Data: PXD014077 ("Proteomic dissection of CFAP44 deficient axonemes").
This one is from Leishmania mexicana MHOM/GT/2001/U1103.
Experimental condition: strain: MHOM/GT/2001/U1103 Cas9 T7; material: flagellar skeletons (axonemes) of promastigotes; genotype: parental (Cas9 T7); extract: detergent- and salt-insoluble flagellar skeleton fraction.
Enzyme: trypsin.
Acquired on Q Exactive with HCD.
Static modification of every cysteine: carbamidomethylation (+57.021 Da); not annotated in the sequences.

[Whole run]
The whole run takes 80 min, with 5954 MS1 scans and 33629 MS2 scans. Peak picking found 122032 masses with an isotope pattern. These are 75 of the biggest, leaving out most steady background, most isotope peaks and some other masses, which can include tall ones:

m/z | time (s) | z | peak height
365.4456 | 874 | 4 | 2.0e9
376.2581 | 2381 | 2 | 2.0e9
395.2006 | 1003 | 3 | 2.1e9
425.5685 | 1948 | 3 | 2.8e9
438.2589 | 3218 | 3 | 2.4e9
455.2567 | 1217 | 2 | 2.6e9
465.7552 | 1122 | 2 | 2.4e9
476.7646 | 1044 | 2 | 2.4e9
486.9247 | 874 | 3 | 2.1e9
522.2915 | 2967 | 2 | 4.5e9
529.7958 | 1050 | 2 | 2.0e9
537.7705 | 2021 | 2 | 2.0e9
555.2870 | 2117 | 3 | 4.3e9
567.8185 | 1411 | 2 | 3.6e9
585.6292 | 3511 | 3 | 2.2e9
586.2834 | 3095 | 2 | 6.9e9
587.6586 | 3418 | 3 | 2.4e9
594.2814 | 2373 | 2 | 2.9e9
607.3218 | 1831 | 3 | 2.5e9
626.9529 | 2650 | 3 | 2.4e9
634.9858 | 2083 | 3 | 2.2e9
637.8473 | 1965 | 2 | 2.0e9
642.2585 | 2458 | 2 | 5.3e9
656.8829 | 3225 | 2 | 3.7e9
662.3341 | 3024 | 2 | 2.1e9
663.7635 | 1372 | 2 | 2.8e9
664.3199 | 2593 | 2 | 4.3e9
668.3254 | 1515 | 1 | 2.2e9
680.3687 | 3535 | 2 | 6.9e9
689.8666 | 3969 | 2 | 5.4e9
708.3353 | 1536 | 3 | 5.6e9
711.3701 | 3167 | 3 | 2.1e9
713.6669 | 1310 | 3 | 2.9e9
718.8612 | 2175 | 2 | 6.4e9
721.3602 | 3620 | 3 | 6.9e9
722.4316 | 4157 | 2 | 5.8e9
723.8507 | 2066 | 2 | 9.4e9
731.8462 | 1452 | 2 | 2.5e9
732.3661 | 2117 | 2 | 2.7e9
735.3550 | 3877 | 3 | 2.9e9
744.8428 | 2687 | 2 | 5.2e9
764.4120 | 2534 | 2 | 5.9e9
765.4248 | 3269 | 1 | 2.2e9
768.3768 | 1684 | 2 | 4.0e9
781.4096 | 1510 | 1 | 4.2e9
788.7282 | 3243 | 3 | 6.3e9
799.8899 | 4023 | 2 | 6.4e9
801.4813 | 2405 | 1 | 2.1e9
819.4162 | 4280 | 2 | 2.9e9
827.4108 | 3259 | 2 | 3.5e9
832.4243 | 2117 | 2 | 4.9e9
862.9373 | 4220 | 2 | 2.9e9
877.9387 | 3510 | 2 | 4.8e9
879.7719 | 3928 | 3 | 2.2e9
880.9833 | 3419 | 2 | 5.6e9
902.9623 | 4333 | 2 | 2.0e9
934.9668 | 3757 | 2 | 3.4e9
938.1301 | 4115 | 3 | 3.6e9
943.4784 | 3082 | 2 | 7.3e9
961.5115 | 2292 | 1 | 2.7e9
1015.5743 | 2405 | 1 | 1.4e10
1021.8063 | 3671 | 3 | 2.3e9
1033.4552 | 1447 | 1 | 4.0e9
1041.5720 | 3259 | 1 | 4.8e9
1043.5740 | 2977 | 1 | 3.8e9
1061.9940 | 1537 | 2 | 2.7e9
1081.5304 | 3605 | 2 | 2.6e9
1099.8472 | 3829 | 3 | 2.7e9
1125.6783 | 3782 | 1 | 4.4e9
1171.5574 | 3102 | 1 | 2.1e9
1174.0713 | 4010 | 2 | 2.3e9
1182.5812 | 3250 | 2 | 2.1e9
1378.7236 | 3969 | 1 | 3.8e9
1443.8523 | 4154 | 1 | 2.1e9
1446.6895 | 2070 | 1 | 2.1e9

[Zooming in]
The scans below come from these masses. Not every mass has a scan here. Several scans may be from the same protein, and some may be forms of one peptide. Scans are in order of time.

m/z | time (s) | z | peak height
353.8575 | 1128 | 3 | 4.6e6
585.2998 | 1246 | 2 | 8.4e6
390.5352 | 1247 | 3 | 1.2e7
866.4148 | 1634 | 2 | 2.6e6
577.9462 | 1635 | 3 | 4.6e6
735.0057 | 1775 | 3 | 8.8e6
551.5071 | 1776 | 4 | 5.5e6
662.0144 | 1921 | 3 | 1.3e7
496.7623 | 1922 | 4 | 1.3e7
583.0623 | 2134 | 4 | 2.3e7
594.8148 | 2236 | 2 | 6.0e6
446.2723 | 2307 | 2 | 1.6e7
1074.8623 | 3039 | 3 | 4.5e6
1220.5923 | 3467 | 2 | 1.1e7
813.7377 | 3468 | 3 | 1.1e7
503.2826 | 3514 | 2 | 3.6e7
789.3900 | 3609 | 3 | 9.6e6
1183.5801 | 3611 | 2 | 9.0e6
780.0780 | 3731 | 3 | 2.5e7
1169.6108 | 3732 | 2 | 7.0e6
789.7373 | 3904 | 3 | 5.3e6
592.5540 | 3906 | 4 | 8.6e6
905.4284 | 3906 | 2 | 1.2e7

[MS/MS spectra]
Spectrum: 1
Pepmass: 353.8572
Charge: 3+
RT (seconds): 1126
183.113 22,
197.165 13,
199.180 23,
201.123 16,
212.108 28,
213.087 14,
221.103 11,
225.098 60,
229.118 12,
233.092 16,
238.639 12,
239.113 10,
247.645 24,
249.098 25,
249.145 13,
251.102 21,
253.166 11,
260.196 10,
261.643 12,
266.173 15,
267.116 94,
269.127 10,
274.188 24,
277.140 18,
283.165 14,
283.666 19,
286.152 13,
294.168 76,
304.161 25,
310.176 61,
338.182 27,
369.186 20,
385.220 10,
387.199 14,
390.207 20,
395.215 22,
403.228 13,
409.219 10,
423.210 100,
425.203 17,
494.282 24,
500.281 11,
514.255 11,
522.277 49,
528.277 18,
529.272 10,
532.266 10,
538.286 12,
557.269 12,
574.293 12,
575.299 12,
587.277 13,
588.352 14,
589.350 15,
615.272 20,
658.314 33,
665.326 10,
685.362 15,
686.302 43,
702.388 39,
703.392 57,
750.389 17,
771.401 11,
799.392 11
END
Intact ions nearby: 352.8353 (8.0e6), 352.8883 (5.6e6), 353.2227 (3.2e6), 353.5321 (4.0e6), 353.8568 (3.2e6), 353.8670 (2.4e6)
First choice: RHEVLDYK
Match confidence: 0.99
Other candidates: nothing close
From: Kinesin-like protein (LMXM_29_0350, E9B0F9)
Interpreted peaks: {"212.11": "b_3++", "261.64": "b_4++", "266.17": "a_2", "277.14": "b_2-NH3", "294.17": "b_2", "310.18": "y_2", "395.22": "a_3", "423.21": "b_3", "425.20": "y_3", "494.28": "a_4", "522.28": "b_4", "538.29": "y_4", "750.39": "b_6"}

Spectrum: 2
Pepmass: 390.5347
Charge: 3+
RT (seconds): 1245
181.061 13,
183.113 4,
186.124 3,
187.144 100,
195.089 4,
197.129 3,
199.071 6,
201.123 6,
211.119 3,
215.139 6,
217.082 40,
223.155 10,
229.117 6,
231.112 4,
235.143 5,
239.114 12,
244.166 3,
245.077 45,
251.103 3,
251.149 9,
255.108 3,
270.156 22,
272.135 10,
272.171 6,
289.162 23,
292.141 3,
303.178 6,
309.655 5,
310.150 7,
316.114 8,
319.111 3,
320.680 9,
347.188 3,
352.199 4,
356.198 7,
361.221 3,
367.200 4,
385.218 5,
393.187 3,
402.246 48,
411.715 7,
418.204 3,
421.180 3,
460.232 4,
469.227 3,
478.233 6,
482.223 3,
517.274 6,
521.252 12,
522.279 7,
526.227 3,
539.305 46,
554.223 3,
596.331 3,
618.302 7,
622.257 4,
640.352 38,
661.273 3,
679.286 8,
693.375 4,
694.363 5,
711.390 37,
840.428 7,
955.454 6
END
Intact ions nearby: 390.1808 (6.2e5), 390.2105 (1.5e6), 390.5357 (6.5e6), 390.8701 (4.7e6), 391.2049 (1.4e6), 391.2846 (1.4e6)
First choice: TLDEATHINR
Match confidence: 0.99
Other candidates: nothing close
From: Kinesin-like protein (LMXM_29_0350, E9B0F9)
Interpreted peaks: {"187.14": "a_2", "197.13": "b_2-H2O", "201.12": "int. LD-CO", "211.12": "int. TH-CO", "215.14": "b_2", "217.08": "int. DE-CO", "223.16": "int. HI-CO", "229.12": "int. LD", "239.11": "int. TH", "245.08": "int. DE", "251.15": "int. HI", "270.16": "y_4++", "272.14": "y_2-NH3", "289.16": "y_2", "292.14": "int. ATH-H2O", "310.15": "int. ATH", "316.11": "int. DEA", "320.68": "y_5++", "352.20": "int. THI", "356.20": "y_6++", "385.22": "y_3-NH3", "402.25": "y_3", "411.72": "y_7-H2O++", "469.23": "y_8-H2O++", "478.23": "y_8++", "522.28": "y_4-NH3", "539.31": "y_4", "640.35": "y_5", "693.38": "y_6-H2O", "694.36": "y_6-NH3", "711.39": "y_6", "840.43": "y_7", "955.45": "y_8"}

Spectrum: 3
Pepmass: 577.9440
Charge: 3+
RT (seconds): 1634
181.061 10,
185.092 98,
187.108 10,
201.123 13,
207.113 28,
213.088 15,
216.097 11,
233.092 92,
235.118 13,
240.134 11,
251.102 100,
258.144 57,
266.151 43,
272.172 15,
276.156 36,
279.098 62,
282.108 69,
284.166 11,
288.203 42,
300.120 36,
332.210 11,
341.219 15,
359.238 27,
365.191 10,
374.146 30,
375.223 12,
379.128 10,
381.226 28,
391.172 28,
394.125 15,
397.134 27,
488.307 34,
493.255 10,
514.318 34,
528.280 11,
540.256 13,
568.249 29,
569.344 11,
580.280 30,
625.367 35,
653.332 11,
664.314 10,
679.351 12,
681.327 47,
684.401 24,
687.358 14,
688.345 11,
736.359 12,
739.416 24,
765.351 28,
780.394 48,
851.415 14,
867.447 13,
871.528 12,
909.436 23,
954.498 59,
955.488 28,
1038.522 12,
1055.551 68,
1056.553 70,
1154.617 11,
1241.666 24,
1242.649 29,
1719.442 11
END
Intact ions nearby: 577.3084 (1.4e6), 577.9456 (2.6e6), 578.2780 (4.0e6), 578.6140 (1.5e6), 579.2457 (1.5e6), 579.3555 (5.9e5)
First choice: YDDPSVTSQNHLVEK
Match confidence: 0.99
Other candidates: nothing close
From: DNA-directed DNA polymerase (LMXM_13_1630, E9API7)
Interpreted peaks: {"251.10": "a_2", "258.14": "y_2-H2O", "276.16": "y_2", "279.10": "b_2", "282.11": "int. DPS-H2O", "300.12": "int. DPS", "365.19": "int. NHL", "375.22": "y_3", "394.13": "b_3", "488.31": "y_4", "493.26": "int. QNHL", "528.28": "y_9++", "625.37": "y_5", "739.42": "y_6", "954.50": "y_8", "1038.52": "y_9-NH3", "1055.55": "y_9", "1056.55": "y_9 isotope", "1154.62": "y_10", "1241.67": "y_11"}

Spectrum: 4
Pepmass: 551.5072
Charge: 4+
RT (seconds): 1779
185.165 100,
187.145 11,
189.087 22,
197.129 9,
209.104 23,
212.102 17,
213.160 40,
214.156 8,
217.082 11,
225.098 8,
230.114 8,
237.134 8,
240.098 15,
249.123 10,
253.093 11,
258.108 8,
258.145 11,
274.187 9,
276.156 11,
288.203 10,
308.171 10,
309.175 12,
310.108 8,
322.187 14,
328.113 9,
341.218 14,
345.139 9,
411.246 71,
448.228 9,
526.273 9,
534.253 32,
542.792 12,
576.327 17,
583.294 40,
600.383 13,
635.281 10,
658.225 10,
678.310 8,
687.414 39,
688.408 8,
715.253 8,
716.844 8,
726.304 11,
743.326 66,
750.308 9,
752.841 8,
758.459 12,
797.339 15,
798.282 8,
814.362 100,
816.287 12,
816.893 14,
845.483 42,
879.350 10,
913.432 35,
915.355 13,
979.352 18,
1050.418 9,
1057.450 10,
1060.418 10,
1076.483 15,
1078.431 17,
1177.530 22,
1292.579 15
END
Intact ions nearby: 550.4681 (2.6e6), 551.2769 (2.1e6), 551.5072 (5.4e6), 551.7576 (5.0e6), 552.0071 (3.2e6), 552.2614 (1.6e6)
First choice: LVVGTCGSHDTYVACGDHVR
Match confidence: 0.99
Other candidates: nothing close
From: Adenosine kinase (LMXM_33_3600, E9B5E9)
Interpreted peaks: {"185.17": "a_2", "189.09": "int. DT-CO", "213.16": "b_2", "217.08": "int. DT", "225.10": "int. SH", "237.13": "int. HV", "253.09": "int. HD", "258.15": "int. VGT", "274.19": "y_2", "411.25": "y_3", "526.27": "y_4", "583.29": "y_5", "726.30": "y_6-NH3", "743.33": "y_6", "797.34": "y_7-NH3", "814.36": "y_7", "913.43": "y_8", "1292.58": "y_11"}
Probably mixed in: QESASAQLLR [z=2] - b_2 258.11, y_2 288.20, b_3 345.14, y_5 600.38, y_6 687.41, y_8 845.48

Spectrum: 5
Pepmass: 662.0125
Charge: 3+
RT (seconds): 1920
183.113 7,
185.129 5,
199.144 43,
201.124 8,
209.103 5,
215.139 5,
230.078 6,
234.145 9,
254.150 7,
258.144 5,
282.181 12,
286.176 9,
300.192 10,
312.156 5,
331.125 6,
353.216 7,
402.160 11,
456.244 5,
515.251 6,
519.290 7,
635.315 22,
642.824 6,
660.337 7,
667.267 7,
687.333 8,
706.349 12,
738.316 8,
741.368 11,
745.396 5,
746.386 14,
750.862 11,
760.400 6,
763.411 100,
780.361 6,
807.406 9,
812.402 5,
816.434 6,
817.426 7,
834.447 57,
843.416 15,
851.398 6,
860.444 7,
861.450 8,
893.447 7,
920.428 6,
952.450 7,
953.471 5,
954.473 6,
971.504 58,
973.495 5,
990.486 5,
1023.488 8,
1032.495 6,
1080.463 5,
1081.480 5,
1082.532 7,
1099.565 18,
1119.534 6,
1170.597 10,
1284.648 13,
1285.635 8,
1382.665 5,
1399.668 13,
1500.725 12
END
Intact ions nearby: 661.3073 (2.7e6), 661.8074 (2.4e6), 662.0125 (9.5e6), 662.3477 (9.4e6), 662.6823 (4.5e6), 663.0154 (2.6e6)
First choice: VVTALTDNAQHAPFRESK
Match confidence: 0.99
Other candidates: nothing close
From: Kinesin-like protein (LMXM_29_0350, E9B0F9)
Interpreted peaks: {"183.11": "int. VT-H2O", "185.13": "int. AL", "199.14": "b_2", "201.12": "int. VT", "209.10": "int. HA", "215.14": "int. LT", "230.08": "int. DN", "234.15": "y_2", "282.18": "b_3-H2O", "286.18": "int. TAL", "300.19": "b_3", "331.13": "int. TDN", "353.22": "b_4-H2O", "402.16": "int. TDNA", "519.29": "y_4", "642.82": "y_11++", "745.40": "y_6-H2O", "746.39": "y_6-NH3", "750.86": "y_13++", "763.41": "y_6", "807.41": "y_14++", "816.43": "y_7-H2O", "817.43": "y_7-NH3", "834.45": "y_7", "893.45": "y_16++", "954.47": "y_8-NH3", "971.50": "y_8", "1082.53": "y_9-NH3", "1099.57": "y_9", "1170.60": "y_10", "1284.65": "y_11", "1399.67": "y_12", "1500.73": "y_13"}

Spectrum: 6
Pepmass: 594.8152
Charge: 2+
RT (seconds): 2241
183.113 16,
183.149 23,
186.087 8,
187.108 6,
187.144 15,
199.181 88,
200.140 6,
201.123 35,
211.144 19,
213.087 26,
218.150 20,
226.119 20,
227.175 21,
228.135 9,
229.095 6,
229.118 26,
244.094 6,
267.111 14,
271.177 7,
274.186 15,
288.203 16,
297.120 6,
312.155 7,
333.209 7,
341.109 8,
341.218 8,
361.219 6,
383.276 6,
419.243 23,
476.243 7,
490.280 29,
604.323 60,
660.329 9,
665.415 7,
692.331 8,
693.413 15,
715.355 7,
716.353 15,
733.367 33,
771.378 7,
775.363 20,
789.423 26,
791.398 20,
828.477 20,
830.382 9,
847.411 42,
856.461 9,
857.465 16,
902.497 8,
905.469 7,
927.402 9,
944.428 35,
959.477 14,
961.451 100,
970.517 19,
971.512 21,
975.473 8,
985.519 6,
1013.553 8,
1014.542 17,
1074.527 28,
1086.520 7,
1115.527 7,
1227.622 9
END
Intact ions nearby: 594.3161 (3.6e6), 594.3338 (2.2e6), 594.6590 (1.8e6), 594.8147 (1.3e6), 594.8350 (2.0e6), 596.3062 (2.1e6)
First choice: LLNNENAMLR at M+1
Match confidence: 0.99
Other candidates: nothing close
From: Kinesin-like protein (LMXM_29_0350, E9B0F9)
Interpreted peaks: {"186.09": "int. NA", "199.18": "a_2", "200.14": "int. LN-CO", "227.18": "b_2", "228.14": "int. LN", "244.09": "int. NE", "271.18": "y_2-NH3", "288.20": "y_2", "341.22": "b_3", "419.24": "y_3", "490.28": "y_4", "604.32": "y_5", "715.36": "y_6-H2O", "716.35": "y_6-H2O isotope", "733.37": "y_6", "830.38": "y_7-NH3", "847.41": "y_7", "944.43": "y_8-NH3", "961.45": "y_8", "1074.53": "y_9"}

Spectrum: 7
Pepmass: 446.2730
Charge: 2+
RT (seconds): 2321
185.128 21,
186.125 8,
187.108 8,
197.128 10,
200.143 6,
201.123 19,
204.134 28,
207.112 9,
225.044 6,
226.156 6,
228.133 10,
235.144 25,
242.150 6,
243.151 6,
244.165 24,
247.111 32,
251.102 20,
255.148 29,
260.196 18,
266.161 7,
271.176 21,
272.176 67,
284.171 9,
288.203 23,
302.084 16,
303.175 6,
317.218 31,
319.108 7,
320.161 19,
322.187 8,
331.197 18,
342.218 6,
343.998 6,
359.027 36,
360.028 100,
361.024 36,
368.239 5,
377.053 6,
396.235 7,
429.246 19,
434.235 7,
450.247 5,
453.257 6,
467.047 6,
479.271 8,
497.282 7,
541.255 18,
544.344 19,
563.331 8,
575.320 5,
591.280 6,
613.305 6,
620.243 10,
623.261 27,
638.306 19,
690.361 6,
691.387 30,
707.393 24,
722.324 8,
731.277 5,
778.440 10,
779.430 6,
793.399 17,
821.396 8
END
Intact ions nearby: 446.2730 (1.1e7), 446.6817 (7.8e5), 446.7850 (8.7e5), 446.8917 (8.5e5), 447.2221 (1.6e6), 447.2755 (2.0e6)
First choice: IAYVGALGK
Match confidence: 0.55
Other candidates: anything else (confidence 0.45)
From: Adenosine kinase (LMXM_33_3600, E9B5E9), if the peptide is right
Interpreted peaks: {"185.13": "b_2", "186.13": "y_2-H2O", "187.11": "y_2-NH3", "204.13": "y_2", "317.22": "y_3", "429.25": "b_4-H2O", "544.34": "y_6", "575.32": "b_6", "778.44": "y_8"}

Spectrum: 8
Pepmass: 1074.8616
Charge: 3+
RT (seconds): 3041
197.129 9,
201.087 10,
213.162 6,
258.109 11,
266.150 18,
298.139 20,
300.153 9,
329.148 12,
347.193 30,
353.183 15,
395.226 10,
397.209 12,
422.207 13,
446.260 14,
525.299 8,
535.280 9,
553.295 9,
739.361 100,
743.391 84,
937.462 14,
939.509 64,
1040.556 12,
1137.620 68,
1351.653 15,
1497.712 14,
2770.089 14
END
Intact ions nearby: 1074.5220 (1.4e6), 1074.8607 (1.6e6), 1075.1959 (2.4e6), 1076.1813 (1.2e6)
First choice: ADAAMSGTGAAAAGTAAPPASSLADPTPVPAEVAEK at M+1
Match confidence: 0.60
Other candidates: anything else (confidence 0.40)
From: MI domain-containing protein (LMXM_29_1150, E9B0P4), if the peptide is right
Interpreted peaks: {"197.13": "int. PV", "201.09": "int. AE", "258.11": "b_3", "266.15": "int. APP", "298.14": "int. PAE", "300.15": "int. LAD", "329.15": "b_4", "347.19": "y_3", "353.18": "int. PPAS", "395.23": "int. PTPV", "397.21": "int. LADP", "446.26": "y_4", "553.30": "int. PPASSL", "743.39": "y_7", "939.51": "y_9", "1040.56": "y_10", "1137.62": "y_11"}

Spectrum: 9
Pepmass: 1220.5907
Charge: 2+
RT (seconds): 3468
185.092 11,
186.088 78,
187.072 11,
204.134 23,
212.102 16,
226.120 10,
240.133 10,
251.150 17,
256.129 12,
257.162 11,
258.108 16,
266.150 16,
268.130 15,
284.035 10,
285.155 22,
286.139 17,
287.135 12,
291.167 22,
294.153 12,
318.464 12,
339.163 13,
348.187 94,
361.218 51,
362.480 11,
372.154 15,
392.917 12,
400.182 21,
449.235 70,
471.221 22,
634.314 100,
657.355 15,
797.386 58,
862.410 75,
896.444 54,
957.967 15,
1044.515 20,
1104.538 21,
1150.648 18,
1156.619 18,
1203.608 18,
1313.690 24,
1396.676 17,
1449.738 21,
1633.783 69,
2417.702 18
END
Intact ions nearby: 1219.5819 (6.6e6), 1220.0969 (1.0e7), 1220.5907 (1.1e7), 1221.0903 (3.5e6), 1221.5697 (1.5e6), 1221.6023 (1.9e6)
First choice: NAVDAAFDGQHGVLFVYGQTGSGK at M+2
Match confidence: 0.90
Other candidates: NAVDAAFDGQ[Deamidated]HGVLFVYGQTGSGK at M+1 (confidence 0.05)
From: Kinesin-like protein (LMXM_29_0350, E9B0F9)
Interpreted peaks, assuming the first: {"186.09": "b_2", "187.07": "int. DA", "204.13": "y_2", "257.16": "a_3", "258.11": "int. DAA", "268.13": "b_3-NH3", "285.16": "b_3", "286.14": "int. AVD", "287.14": "int. GQT", "291.17": "y_3", "348.19": "y_4", "400.18": "b_4", "449.24": "y_5", "471.22": "b_5", "634.31": "y_7", "797.39": "y_8", "896.44": "y_9", "1449.74": "y_14"}

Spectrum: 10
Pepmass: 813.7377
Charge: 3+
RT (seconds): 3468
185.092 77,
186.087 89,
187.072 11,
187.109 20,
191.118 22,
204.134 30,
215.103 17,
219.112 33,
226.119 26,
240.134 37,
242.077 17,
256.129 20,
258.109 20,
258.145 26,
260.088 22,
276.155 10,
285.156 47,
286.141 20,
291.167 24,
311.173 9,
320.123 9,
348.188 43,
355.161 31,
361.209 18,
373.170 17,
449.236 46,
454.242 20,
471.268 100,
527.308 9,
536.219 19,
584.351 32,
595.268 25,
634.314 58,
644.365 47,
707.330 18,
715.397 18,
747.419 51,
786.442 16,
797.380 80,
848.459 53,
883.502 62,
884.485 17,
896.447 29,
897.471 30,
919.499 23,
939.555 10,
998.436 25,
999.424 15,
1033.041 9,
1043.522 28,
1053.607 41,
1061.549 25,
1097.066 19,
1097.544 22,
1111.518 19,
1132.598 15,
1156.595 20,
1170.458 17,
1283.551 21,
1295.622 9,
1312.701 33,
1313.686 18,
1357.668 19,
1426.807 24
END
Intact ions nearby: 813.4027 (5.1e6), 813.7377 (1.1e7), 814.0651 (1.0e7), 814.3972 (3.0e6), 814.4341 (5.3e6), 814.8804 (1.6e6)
First choice: NAVDAAFDGQHGVLFVYGQTGSGK at M+1
Match confidence: 0.80
Other candidates: NAVDAAFDGQ[Deamidated]HGVLFVYGQTGSGK (confidence 0.05); anything else (confidence 0.15)
From: Kinesin-like protein (LMXM_29_0350, E9B0F9)
Interpreted peaks, assuming the first: {"186.09": "b_2", "187.11": "y_2-NH3", "204.13": "y_2", "258.11": "int. DAA", "285.16": "b_3", "286.14": "int. AVD", "291.17": "y_3", "320.12": "int. FDG", "348.19": "y_4", "449.24": "y_5", "634.31": "y_7", "797.38": "y_8", "896.45": "y_9", "1043.52": "y_10", "1156.60": "y_11", "1312.70": "y_13"}

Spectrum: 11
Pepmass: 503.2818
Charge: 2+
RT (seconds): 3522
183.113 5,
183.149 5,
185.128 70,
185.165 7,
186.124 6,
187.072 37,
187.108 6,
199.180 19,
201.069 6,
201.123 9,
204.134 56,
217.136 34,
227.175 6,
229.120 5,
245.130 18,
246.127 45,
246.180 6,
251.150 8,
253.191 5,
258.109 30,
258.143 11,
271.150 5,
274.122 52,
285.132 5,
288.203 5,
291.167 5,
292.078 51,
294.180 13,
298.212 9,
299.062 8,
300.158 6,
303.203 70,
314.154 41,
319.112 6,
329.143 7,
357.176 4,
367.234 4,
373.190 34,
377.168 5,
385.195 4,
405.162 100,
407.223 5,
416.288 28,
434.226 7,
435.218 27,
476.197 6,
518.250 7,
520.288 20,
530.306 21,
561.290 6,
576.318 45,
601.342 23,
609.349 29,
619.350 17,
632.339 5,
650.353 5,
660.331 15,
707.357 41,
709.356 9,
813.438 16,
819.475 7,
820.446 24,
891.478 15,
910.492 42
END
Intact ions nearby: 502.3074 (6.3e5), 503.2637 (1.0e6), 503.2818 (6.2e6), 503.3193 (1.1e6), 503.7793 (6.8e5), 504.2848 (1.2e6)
First choice: LALMCLVGK at M+1
Match confidence: 0.90
Other candidates: nothing close
From: DNA-directed DNA polymerase (LMXM_13_1630, E9API7)
Interpreted peaks: {"185.13": "b_2", "186.12": "y_2-H2O", "187.11": "y_2-NH3", "204.13": "y_2", "298.21": "b_3", "303.20": "y_3", "373.19": "int. CLV", "405.16": "int. LMC", "416.29": "y_4", "476.20": "int. ALMC", "518.25": "int. LMCL", "576.32": "y_5", "707.36": "y_6", "820.45": "y_7", "891.48": "y_8"}

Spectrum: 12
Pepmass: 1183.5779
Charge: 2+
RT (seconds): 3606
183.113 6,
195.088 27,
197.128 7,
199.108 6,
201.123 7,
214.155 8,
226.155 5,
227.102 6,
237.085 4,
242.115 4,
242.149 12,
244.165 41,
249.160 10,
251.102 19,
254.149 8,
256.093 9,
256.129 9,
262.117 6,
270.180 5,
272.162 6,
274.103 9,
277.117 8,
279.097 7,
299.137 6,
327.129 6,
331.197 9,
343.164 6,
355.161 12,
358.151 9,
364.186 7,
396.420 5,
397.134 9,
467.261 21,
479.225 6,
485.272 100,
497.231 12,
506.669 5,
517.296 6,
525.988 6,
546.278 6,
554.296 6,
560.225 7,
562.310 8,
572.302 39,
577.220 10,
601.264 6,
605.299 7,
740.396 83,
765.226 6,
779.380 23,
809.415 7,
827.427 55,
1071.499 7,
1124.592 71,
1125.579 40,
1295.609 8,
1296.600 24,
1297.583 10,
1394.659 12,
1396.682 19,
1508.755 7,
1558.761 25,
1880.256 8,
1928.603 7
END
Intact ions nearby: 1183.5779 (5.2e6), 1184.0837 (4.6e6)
First choice: GTDYLSAVGTFEPTVSPASPGSPK at M+1
Match confidence: 0.90
Other candidates: nothing close
From: Kinesin-like protein (LMXM_29_0350, E9B0F9)
Interpreted peaks: {"183.11": "int. LS-H2O", "199.11": "int. PT", "201.12": "int. LS", "226.16": "y_2-H2O", "227.10": "int. EP", "242.12": "int. SPG", "244.17": "y_2", "251.10": "int. DY-CO", "254.15": "int. LSA-H2O", "256.09": "b_3-H2O", "256.13": "int. SPA", "272.16": "int. LSA", "274.10": "b_3", "277.12": "int. FE", "279.10": "int. DY", "331.20": "y_3", "364.19": "int. YLS", "467.26": "y_5-H2O", "485.27": "y_5", "497.23": "int. PASPGS", "554.30": "y_6-H2O", "572.30": "y_6", "740.40": "y_8", "809.42": "y_9-H2O", "827.43": "y_9", "1124.59": "y_12", "1558.76": "y_16"}

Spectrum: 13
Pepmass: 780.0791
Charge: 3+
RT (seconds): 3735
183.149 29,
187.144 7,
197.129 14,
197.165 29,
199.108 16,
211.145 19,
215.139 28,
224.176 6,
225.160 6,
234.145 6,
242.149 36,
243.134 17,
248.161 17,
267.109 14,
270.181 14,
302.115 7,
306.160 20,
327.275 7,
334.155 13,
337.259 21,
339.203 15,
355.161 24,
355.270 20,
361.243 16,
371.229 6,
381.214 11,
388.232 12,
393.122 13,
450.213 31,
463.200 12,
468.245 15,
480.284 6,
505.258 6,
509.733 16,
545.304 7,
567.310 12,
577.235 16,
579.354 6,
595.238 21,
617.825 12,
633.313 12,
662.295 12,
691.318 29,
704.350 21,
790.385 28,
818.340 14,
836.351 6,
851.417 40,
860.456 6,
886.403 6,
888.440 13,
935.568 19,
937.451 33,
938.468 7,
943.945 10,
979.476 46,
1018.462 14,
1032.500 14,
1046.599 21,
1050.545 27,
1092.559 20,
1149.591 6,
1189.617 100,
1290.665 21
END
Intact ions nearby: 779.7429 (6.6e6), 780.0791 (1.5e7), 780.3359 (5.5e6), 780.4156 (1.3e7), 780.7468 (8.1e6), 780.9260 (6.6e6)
First choice: EHNVDPGSVTLAAPEQLVVFSK at M+1
Match confidence: 0.90
Other candidates: nothing close
From: Adenosine kinase (LMXM_33_3600, E9B5E9)
Interpreted peaks: {"234.15": "y_2", "267.11": "b_2", "381.21": "y_3", "463.20": "b_4-NH3", "480.28": "y_4", "509.73": "b_10-H2O++", "577.24": "b_5-H2O", "579.35": "y_5", "595.24": "b_5", "818.34": "b_8-H2O", "836.35": "b_8", "1018.46": "b_10-H2O", "1046.60": "y_9"}

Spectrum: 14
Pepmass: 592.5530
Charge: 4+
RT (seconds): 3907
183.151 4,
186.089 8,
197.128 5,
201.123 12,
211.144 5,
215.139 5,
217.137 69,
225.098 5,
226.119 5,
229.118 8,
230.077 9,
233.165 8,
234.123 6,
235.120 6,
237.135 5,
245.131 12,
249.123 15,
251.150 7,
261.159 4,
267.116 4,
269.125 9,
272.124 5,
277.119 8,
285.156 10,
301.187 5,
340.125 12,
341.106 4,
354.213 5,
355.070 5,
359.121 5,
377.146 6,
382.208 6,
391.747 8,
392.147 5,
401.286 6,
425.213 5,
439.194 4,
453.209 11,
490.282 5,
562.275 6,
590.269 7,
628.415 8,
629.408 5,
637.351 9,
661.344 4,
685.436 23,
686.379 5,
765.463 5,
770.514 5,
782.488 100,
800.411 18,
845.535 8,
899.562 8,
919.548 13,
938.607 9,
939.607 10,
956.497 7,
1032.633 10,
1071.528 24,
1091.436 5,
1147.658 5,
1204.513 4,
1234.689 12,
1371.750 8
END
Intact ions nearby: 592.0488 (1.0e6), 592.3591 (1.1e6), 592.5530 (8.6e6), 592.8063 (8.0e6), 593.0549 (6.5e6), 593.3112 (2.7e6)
First choice: MLFEDNFVHSDLHPGNILLR
Match confidence: 0.99
Other candidates: nothing close
From: ABC1 atypical kinase-like domain-containing protein (LMXM_10_0600, E9AN70)
Interpreted peaks: {"201.12": "int. DL-CO", "217.14": "a_2", "225.10": "int. HS", "229.12": "int. DL", "230.08": "int. DN", "233.17": "int. LF-CO", "235.12": "int. HP", "237.14": "int. VH", "245.13": "b_2", "249.12": "int. FE-CO", "251.15": "int. LH", "261.16": "int. LF", "269.13": "int. PGN", "277.12": "int. FE", "285.16": "int. GNI", "340.13": "int. HSD", "359.12": "int. EDN", "377.15": "int. DNF", "382.21": "int. PGNI", "391.75": "y_7++", "392.15": "int. FED", "401.29": "y_3", "439.19": "int. VHSD", "453.21": "int. HSDL", "628.42": "y_5", "685.44": "y_6", "686.38": "y_12++", "765.46": "y_7-NH3", "782.49": "y_7", "919.55": "y_8", "1032.63": "y_9", "1147.66": "y_10", "1234.69": "y_11", "1371.75": "y_12"}

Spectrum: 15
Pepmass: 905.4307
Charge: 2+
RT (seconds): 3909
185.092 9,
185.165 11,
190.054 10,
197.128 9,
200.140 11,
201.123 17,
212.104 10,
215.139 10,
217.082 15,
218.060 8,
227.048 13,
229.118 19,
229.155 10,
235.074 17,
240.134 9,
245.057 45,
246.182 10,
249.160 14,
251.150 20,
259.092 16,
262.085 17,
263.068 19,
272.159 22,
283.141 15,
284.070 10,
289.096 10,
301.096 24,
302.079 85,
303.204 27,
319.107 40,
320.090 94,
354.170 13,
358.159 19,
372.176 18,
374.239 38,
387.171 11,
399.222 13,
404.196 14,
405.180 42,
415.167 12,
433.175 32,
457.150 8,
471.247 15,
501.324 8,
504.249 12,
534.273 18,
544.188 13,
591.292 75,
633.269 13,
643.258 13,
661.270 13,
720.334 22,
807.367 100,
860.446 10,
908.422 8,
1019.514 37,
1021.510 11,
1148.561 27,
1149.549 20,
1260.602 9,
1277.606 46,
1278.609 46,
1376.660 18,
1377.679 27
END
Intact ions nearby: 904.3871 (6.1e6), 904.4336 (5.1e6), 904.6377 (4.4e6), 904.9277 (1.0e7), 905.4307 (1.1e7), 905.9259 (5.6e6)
First choice: unknown

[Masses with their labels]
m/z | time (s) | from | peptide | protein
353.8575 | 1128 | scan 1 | RHEVLDYK | Kinesin-like protein (E9B0F9)
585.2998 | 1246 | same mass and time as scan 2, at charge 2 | TLDEATHINR | Kinesin-like protein (E9B0F9)
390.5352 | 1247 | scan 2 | TLDEATHINR | Kinesin-like protein (E9B0F9)
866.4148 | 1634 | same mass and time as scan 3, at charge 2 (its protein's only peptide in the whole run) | YDDPSVTSQNHLVEK | DNA-directed DNA polymerase (E9API7) (rests on one peptide)
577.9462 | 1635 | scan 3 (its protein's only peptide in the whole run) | YDDPSVTSQNHLVEK | DNA-directed DNA polymerase (E9API7) (rests on one peptide)
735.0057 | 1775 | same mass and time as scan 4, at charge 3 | LVVGTCGSHDTYVACGDHVR | Adenosine kinase (E9B5E9)
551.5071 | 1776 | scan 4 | LVVGTCGSHDTYVACGDHVR | Adenosine kinase (E9B5E9)
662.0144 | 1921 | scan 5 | VVTALTDNAQHAPFRESK | Kinesin-like protein (E9B0F9)
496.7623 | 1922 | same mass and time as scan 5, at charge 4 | VVTALTDNAQHAPFRESK | Kinesin-like protein (E9B0F9)
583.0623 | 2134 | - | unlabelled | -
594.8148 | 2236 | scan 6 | LLNNENAMLR at M+1 | Kinesin-like protein (E9B0F9)
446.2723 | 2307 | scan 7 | IAYVGALGK (uncertain) | Adenosine kinase (E9B5E9), if the peptide is right
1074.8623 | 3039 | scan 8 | ADAAMSGTGAAAAGTAAPPASSLADPTPVPAEVAEK at M+1 (uncertain) | MI domain-containing protein (E9B0P4), if the peptide is right
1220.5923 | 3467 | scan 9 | NAVDAAFDGQHGVLFVYGQTGSGK at M+2 | Kinesin-like protein (E9B0F9)
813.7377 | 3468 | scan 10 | NAVDAAFDGQHGVLFVYGQTGSGK at M+1 (uncertain) | Kinesin-like protein (E9B0F9)
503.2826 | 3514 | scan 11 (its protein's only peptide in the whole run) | LALMCLVGK at M+1 | DNA-directed DNA polymerase (E9API7) (rests on one peptide)
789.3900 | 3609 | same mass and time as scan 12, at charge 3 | GTDYLSAVGTFEPTVSPASPGSPK at M+1 | Kinesin-like protein (E9B0F9)
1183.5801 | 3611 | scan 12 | GTDYLSAVGTFEPTVSPASPGSPK at M+1 | Kinesin-like protein (E9B0F9)
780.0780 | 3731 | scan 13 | EHNVDPGSVTLAAPEQLVVFSK at M+1 | Adenosine kinase (E9B5E9)
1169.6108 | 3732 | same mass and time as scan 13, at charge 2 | EHNVDPGSVTLAAPEQLVVFSK at M+1 | Adenosine kinase (E9B5E9)
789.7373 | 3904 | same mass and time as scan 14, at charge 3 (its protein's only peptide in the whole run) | MLFEDNFVHSDLHPGNILLR | ABC1 atypical kinase-like domain-containing protein (E9AN70) (rests on one peptide)
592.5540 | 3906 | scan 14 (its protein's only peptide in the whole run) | MLFEDNFVHSDLHPGNILLR | ABC1 atypical kinase-like domain-containing protein (E9AN70) (rests on one peptide)
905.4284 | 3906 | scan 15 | unlabelled | -

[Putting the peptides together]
- Scans 1, 2, 5, 6, 9, 10 and 12: 6 peptides of Kinesin-like protein (LMXM_29_0350, E9B0F9). These scans cover residues 83-106, 277-286, 294-311, 361-368, 410-419 and 533-556 of its 610 residues.
- Scans 3 and 11: 2 peptides of DNA-directed DNA polymerase (LMXM_13_1630, E9API7). These scans cover residues 520-534 and 1130-1138 of its 1579 residues.
- Scans 4 and 13: 2 peptides of Adenosine kinase (LMXM_33_3600, E9B5E9). These scans cover residues 38-59 and 287-306 of its 388 residues. Scan 7 may belong here too.